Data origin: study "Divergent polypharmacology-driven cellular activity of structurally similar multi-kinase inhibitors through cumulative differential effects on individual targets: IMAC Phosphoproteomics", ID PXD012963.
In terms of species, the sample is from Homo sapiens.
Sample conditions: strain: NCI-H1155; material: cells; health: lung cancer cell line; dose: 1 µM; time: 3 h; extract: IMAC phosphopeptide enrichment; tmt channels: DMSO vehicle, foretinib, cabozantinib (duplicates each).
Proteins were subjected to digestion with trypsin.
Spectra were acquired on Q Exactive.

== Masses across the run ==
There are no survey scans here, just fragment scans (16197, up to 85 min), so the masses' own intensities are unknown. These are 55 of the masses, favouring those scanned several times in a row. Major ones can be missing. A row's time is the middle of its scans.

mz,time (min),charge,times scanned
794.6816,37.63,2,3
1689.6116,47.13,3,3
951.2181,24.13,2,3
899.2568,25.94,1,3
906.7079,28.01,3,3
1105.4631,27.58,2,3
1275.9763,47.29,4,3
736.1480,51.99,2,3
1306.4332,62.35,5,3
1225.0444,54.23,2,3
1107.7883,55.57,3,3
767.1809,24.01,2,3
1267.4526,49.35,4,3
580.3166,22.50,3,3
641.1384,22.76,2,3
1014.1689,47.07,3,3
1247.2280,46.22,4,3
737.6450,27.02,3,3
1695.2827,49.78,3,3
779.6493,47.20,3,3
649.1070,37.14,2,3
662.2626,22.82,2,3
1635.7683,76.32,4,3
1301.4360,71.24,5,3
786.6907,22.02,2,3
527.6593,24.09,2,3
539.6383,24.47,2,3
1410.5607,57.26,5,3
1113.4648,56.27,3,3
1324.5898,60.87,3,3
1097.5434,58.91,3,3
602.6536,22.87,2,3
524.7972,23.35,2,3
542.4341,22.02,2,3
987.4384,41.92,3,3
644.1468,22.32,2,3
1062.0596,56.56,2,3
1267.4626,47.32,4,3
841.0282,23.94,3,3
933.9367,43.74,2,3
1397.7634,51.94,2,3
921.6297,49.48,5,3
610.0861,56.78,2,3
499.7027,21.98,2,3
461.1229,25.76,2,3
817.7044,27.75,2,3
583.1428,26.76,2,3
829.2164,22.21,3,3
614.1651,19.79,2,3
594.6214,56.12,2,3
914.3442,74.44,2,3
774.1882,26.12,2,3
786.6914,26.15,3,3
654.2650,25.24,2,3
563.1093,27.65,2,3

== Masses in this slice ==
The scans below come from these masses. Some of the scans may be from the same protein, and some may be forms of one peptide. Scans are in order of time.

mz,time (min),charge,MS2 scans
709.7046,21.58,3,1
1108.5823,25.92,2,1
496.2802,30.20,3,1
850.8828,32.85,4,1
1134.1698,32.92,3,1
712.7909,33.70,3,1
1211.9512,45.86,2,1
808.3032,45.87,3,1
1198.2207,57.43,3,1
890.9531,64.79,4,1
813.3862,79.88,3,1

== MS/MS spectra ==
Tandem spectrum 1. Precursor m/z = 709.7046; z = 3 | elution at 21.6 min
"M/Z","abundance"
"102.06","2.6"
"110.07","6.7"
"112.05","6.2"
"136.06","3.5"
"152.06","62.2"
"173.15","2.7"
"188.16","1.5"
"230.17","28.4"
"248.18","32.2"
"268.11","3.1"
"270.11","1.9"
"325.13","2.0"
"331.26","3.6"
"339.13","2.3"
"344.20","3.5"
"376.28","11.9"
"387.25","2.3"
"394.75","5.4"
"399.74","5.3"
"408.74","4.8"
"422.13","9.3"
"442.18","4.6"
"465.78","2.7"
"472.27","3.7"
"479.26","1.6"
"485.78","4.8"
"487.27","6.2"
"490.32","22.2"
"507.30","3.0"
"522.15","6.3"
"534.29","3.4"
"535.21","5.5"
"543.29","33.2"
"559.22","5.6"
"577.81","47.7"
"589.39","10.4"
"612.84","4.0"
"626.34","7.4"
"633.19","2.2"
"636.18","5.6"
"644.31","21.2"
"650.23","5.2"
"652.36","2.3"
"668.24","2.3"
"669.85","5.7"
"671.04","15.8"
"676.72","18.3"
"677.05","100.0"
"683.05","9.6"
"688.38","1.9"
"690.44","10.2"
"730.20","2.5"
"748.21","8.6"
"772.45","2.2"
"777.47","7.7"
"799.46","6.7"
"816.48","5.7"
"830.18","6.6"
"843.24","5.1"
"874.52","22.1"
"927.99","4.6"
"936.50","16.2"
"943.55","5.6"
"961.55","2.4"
Call: [+229.1629]-LRESTPGDS[+79.9663]PSTVNK[+229.1629] at M+1 - confident
Protein: Ubiquitin-associated protein 2 (UBAP2, Q5T6F2)
Explained peaks:
376.28: y1
490.32: y2
589.39: y3
690.44: y4
777.47: y5
874.52: y6
816.48: b5
408.74: b5^2+
485.78: b7^2+
543.29: b8^2+
943.55: y7-98
472.27: y7-98^2+
799.46: b5-17
399.74: b5-18^2+
534.29: b8-18^2+
577.81: b9-98^2+
626.34: b10-98^2+
669.85: b11-98^2+
676.72: p-98^3+
270.11: internal PGD
102.06: imm. E
230.17: cleaved tag
677.05: p-98^3+ M+1

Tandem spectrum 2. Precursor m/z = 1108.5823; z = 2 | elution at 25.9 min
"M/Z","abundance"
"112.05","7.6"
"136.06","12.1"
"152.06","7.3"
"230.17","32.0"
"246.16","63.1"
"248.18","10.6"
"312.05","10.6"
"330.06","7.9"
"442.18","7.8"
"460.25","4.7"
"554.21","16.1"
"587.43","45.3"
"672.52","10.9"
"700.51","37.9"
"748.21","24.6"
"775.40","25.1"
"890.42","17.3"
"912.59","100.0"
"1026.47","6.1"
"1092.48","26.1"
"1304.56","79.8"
Call: [+229.1629]-K[+229.1629]IPDPDSDDVSEVDAR - confident
Protein: SWI/SNF-related matrix-associated actin-dependent regulator of chromatin subfamily A member 4 (SMARCA4, P51532)
Explained peaks:
246.16: y2
460.25: y4
775.40: y7
890.42: y8
1092.48: y10
1304.56: y12
587.43: b1
700.51: b2
912.59: b4
672.52: a2
230.17: cleaved tag

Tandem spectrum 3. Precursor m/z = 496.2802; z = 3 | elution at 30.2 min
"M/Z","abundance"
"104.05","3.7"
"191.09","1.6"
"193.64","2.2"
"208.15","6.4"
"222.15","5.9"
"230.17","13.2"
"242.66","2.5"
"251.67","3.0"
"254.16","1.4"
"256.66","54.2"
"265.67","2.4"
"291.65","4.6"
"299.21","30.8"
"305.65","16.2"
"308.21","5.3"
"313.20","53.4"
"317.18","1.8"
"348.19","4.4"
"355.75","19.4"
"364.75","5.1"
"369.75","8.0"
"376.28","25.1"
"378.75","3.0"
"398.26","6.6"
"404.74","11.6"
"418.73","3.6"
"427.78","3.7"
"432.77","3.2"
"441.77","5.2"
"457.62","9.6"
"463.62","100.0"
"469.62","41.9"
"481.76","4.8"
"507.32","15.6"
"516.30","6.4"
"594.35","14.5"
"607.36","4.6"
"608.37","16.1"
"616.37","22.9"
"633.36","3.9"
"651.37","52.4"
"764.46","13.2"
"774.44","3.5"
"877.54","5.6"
Call: [+229.1629]-RGS[+79.9663]LLGSMK[+229.1629] - confident
Protein: Junctophilin-1 (JPH1, Q9HDC5)
Explained peaks:
376.28: y1
507.32: y2
254.16: y2^2+
594.35: y3
651.37: y4
764.46: y5
877.54: y6
193.64: b1^2+
222.15: b2^2+
305.65: b3^2+
418.73: b5^2+
633.36: y4-18
317.18: y4-18^2+
256.66: b3-98^2+
313.20: b4-98^2+
369.75: b5-98^2+
398.26: b6-98^2+
441.77: b7-98^2+
481.76: b7-18^2+
463.62: p-98^3+
104.05: imm. M
230.17: cleaved tag

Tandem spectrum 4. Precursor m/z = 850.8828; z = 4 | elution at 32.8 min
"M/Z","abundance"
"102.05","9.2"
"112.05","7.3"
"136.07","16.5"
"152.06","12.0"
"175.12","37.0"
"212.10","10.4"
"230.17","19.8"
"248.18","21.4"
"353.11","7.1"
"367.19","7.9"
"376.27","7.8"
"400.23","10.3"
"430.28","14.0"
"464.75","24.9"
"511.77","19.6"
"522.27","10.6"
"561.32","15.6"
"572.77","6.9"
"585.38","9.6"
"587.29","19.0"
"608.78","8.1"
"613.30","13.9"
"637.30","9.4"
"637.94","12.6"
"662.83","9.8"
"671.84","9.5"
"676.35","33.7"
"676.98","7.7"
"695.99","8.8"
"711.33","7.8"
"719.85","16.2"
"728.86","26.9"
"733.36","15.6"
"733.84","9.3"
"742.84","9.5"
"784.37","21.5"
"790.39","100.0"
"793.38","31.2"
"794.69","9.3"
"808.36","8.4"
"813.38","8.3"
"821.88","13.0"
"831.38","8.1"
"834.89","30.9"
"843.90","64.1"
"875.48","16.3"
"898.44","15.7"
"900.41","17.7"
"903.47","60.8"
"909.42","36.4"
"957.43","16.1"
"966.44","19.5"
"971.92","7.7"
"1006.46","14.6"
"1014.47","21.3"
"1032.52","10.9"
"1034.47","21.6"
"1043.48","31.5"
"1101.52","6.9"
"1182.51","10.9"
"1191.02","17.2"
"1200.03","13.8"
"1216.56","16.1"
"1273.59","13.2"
Call: [+229.1629]-TVMDGGLES[+79.9663]DGPNMTENGLEDESRPQRR at M+1 - confident
Protein: RNA-binding protein FXR2 (FXR2, P51116)
Explained peaks:
175.12: y1
400.23: y6^2+
464.75: y7^2+
522.27: y8^2+
671.84: y11^2+
728.86: y12^2+
793.38: y13^2+
843.90: y14^2+
909.42: y15^2+
966.44: y16^2+
676.98: y17^3+
1043.48: y18^2+
695.99: y18^3+
430.28: b2
561.32: b3
676.35: b4
733.36: b5
790.39: b6
903.47: b7
1032.52: b8
662.83: y11-18^2+
719.85: y12-18^2+
784.37: y13-18^2+
834.89: y14-18^2+
900.41: y15-18^2+
957.43: y16-18^2+
1006.46: y17-17^2+
1034.47: y18-18^2+
1200.03: y21-98^2+
1216.56: b10-98
1273.59: b11-98
875.48: a7
212.10: internal PN
102.05: imm. E
230.17: cleaved tag

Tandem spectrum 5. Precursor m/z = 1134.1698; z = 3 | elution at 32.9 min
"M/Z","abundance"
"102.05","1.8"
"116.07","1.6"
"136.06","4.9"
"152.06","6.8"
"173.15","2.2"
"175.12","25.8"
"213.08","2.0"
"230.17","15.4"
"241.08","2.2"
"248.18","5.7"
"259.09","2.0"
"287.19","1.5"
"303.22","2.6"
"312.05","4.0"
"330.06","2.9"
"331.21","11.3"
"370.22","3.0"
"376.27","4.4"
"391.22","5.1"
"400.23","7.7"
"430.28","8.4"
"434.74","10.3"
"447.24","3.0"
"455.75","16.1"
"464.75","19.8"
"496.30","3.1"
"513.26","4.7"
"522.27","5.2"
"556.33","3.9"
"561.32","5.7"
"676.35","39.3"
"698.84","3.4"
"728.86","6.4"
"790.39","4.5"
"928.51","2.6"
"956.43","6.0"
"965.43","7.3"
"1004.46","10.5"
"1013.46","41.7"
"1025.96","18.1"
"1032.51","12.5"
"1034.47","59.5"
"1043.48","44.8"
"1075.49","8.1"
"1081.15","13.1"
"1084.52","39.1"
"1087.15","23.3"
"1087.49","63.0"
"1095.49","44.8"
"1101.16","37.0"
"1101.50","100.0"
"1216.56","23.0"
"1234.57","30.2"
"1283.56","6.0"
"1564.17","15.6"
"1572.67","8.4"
Call: [+229.1629]-TVMDGGLESDGPNMT[+79.9663]ENGLEDESRPQRR at M+1 - leaning; alternatively [+229.1629]-TVMDGGLES[+79.9663]DGPNMTENGLEDESRPQRR at M+1 - doubtful; alternatively [+229.1629]-TVMDGGLESDGPNMTENGLEDES[+79.9663]RPQRR at M+1 - doubtful
Protein: RNA-binding protein FXR2 (FXR2, P51116)
Explained peaks (best match):
175.12: y1
556.33: y4
400.23: y6^2+
464.75: y7^2+
522.27: y8^2+
728.86: y12^2+
331.21: b1
430.28: b2
561.32: b3
676.35: b4
790.39: b6
1032.51: b8
1234.57: b10
391.22: y6-18^2+
455.75: y7-18^2+
513.26: y8-18^2+
1034.47: y18-98^2+
1216.56: b10-18
303.22: a1
102.05: imm. E
230.17: cleaved tag

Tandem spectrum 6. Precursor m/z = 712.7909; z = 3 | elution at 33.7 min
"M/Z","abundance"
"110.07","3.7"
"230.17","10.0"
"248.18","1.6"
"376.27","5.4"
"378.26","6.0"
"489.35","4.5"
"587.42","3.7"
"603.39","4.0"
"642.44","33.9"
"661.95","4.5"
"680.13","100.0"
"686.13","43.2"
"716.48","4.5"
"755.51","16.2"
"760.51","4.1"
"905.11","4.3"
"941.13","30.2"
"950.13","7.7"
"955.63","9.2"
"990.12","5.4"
Call: [+229.1629]-K[+229.1629]VS[+79.9663]PIK[+229.1629]INLK[+229.1629] - confident
Protein: Zinc fingers and homeoboxes protein 3 (ZHX3, Q9H4I2)
Explained peaks:
376.27: y1
489.35: y2
603.39: y3
716.48: y4
642.44: y7^2+
587.42: b1
755.51: b3-98
378.26: b3-98^2+
661.95: b6-98^2+
680.13: p-98^3+
230.17: cleaved tag

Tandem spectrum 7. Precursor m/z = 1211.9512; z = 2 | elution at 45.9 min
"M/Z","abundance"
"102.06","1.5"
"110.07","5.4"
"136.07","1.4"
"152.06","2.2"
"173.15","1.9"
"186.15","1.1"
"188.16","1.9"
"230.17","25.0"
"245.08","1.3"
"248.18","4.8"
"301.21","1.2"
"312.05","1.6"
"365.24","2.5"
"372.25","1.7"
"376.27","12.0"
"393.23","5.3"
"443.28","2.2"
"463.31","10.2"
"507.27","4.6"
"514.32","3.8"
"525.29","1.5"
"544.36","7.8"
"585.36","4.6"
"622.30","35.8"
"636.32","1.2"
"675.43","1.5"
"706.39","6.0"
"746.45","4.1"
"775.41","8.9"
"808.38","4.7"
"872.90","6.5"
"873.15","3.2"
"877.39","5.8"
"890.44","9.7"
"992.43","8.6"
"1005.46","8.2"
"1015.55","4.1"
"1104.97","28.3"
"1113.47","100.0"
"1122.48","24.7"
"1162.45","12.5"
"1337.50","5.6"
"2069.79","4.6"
Call: [+229.1629]-YNDWS[+79.9663]DDDDDS[+79.9663]NESK[+229.1629] - confident
Protein: Armadillo repeat-containing X-linked protein 3 (ARMCX3, Q9UH62)
Explained peaks:
376.27: y1
463.31: y2
706.39: y4
393.23: b1
507.27: b2
622.30: b3
808.38: b4
775.41: y5-98
890.44: y6-98
1005.46: y7-98
992.43: b6-98
1337.50: b9-98
365.24: a1
102.06: imm. E
230.17: cleaved tag

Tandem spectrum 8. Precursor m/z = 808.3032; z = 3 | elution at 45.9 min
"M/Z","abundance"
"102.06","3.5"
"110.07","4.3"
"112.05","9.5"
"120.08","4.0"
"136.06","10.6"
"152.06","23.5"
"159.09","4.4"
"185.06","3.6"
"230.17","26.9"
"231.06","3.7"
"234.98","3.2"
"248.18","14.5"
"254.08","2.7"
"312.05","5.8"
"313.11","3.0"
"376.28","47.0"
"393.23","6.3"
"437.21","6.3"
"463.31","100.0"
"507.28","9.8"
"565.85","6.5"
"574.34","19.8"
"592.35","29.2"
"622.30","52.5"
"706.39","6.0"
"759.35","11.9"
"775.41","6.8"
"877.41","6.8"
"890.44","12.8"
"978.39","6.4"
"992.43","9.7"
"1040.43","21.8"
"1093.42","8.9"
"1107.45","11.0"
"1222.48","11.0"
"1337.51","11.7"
The same neutral mass as scan 7, at another charge and at about the same time. Shared peaks include scan 7's b1, b2, b3, y1, y2 and y4.
Call: [+229.1629]-YNDWS[+79.9663]DDDDDS[+79.9663]NESK[+229.1629] - confident
Protein: Armadillo repeat-containing X-linked protein 3 (ARMCX3, Q9UH62)
Explained peaks:
376.28: y1
463.31: y2
592.35: y3
706.39: y4
393.23: b1
507.28: b2
622.30: b3
574.34: y3-18
775.41: y5-98
890.44: y6-98
877.41: b5-98
992.43: b6-98
1107.45: b7-98
1222.48: b8-98
1337.51: b9-98
231.06: internal DD
102.06: imm. E
159.09: imm. W
230.17: cleaved tag

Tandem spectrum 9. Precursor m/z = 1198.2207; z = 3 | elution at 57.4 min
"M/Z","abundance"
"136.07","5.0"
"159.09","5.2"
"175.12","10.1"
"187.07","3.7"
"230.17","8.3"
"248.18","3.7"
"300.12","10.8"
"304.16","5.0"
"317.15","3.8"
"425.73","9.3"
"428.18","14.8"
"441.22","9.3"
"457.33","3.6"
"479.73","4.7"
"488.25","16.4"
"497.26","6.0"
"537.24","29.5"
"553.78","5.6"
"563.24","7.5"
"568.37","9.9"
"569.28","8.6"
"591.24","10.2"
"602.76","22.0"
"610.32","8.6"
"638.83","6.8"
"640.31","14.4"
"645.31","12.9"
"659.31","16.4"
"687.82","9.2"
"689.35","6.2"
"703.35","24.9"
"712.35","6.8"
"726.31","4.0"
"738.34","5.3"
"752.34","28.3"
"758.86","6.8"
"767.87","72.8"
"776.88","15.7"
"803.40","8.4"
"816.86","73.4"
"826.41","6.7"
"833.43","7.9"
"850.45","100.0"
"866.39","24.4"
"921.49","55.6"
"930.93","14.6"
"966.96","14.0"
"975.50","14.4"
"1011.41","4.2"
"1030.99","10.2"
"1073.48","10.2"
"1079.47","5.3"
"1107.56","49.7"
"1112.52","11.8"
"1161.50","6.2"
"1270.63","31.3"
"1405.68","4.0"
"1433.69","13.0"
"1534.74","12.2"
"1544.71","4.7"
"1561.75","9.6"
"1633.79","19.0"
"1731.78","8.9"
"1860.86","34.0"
Call: [+229.1629]-LRS[+79.9663]YEDMIGEEVPSDQYYWAPLAQHER at M+1 - confident
Protein: Catenin delta-1 (CTNND1, O60716)
Explained peaks:
175.12: y1
304.16: y2
441.22: y3
569.28: y4
640.31: y5
850.45: y7
425.73: y7^2+
921.49: y8
1107.56: y9
1270.63: y10
1433.69: y11
1561.75: y12
1860.86: y15
930.93: y15^2+
479.73: b5^2+
1073.48: b6
537.24: b6^2+
602.76: b7^2+
659.31: b8^2+
687.82: b9^2+
752.34: b10^2+
816.86: b11^2+
1731.78: b12
866.39: b12^2+
1161.50: b17^2+
833.43: y7-17
568.37: b3-98
975.50: b6-98
488.25: b6-98^2+
553.78: b7-98^2+
610.32: b8-98^2+
638.83: b9-98^2+
703.35: b10-98^2+
1534.74: b11-98
767.87: b11-98^2+
1633.79: b12-98
966.96: b15-98^2+
1030.99: b16-98^2+
1112.52: b17-98^2+
187.07: internal GE
300.12: internal PSD
428.18: internal PSDQ
591.24: internal PSDQY
159.09: imm. W
230.17: cleaved tag

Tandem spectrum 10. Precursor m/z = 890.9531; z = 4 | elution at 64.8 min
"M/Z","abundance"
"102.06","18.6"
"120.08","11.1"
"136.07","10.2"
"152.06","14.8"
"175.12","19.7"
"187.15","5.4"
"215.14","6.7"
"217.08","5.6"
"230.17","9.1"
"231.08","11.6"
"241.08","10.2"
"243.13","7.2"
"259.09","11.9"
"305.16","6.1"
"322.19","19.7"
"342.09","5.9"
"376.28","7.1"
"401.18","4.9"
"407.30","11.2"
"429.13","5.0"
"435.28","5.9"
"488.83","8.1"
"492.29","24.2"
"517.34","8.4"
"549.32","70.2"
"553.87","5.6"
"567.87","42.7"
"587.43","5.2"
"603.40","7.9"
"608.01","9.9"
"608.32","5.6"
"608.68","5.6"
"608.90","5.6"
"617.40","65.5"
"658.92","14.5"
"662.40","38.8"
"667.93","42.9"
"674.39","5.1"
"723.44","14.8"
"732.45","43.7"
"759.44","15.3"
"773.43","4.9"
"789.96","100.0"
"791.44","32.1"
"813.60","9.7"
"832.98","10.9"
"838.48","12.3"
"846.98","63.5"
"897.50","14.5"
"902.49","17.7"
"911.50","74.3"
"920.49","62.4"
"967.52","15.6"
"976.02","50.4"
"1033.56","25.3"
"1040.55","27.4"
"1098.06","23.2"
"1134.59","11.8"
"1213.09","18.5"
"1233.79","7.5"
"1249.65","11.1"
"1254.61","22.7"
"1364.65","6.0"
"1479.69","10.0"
Call: [+229.1629]-K[+229.1629]LIYGTVTEDNEEEDDDTLEELGGLFR at M+2 - confident
Protein: Ribosome biogenesis protein BMS1 homolog (BMS1, Q14692)
Explained peaks:
175.12: y1
322.19: y2
435.28: y3
492.29: y4
549.32: y5
662.40: y6
791.44: y7
920.49: y8
1249.65: y11
1479.69: y13
587.43: b1
813.60: b3
407.30: b3^2+
488.83: b4^2+
517.34: b5^2+
567.87: b6^2+
1233.79: b7
617.40: b7^2+
667.93: b8^2+
732.45: b9^2+
789.96: b10^2+
846.98: b11^2+
911.50: b12^2+
976.02: b13^2+
1040.55: b14^2+
1098.06: b15^2+
1213.09: b17^2+
305.16: y2-17
773.43: y7-18
658.92: b8-18^2+
723.44: b9-18^2+
838.48: b11-17^2+
967.52: b13-17^2+
1254.61: b18-18^2+
187.15: internal TL-28
215.14: internal TL
217.08: internal DT
241.08: internal EE-18
243.13: internal LE
259.09: internal EE
102.06: imm. E
120.08: imm. F
230.17: cleaved tag

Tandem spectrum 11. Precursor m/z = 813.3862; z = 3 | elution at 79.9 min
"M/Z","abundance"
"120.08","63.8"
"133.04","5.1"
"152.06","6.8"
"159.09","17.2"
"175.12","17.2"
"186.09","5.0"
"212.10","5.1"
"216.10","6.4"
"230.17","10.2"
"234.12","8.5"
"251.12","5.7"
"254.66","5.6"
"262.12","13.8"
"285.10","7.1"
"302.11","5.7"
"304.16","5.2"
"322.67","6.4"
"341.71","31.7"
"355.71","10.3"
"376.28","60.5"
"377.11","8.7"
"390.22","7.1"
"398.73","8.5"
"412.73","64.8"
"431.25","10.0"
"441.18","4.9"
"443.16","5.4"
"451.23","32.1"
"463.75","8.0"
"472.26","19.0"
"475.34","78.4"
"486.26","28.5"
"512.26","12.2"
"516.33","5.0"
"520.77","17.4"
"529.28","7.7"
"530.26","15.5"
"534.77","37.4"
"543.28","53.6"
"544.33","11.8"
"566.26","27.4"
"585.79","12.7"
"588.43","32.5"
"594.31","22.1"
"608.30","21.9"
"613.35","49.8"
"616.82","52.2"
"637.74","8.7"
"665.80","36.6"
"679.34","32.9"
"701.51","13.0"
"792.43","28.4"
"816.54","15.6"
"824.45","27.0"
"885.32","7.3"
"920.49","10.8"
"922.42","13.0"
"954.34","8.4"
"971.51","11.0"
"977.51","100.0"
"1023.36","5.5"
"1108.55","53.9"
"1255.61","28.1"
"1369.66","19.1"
Call: [+229.1629]-SNIS[+79.9663]PNFNFMGQLLDFER - confident
Protein: Dual specificity protein phosphatase 9 (DUSP9, Q99956) (or a close relative)
Explained peaks:
175.12: y1
304.16: y2
451.23: y3
566.26: y4
679.34: y5
792.43: y6
920.49: y7
977.51: y8
1108.55: y9
1255.61: y10
1369.66: y11
431.25: b2
544.33: b3
922.42: b6
613.35: b4-98
824.45: b6-98
971.51: b7-98
516.33: a3
120.08: imm. F
230.17: cleaved tag

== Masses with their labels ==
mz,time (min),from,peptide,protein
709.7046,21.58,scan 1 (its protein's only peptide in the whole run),[+229.1629]-LRESTPGDS[+79.9663]PSTVNK[+229.1629] at M+1,UBAP2 (rests on one peptide)
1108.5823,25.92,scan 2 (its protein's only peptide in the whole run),[+229.1629]-K[+229.1629]IPDPDSDDVSEVDAR,SMARCA4 (rests on one peptide)
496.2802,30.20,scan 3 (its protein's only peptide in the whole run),[+229.1629]-RGS[+79.9663]LLGSMK[+229.1629],JPH1 (rests on one peptide)
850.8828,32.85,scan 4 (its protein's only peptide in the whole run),[+229.1629]-TVMDGGLES[+79.9663]DGPNMTENGLEDESRPQRR at M+1,FXR2 (rests on one peptide)
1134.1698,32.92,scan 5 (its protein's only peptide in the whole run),[+229.1629]-TVMDGGLESDGPNMT[+79.9663]ENGLEDESRPQRR at M+1 (site uncertain),FXR2 (rests on one peptide)
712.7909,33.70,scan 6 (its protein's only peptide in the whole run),[+229.1629]-K[+229.1629]VS[+79.9663]PIK[+229.1629]INLK[+229.1629],ZHX3 (rests on one peptide)
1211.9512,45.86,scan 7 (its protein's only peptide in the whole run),[+229.1629]-YNDWS[+79.9663]DDDDDS[+79.9663]NESK[+229.1629],ARMCX3 (rests on one peptide)
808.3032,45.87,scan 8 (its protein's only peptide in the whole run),[+229.1629]-YNDWS[+79.9663]DDDDDS[+79.9663]NESK[+229.1629],ARMCX3 (rests on one peptide)
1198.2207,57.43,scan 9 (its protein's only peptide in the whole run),[+229.1629]-LRS[+79.9663]YEDMIGEEVPSDQYYWAPLAQHER at M+1,CTNND1 (rests on one peptide)
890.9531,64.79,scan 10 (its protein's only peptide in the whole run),[+229.1629]-K[+229.1629]LIYGTVTEDNEEEDDDTLEELGGLFR at M+2,BMS1 (rests on one peptide)
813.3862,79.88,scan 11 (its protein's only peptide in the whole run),[+229.1629]-SNIS[+79.9663]PNFNFMGQLLDFER,DUSP9 (or a close relative) (rests on one peptide)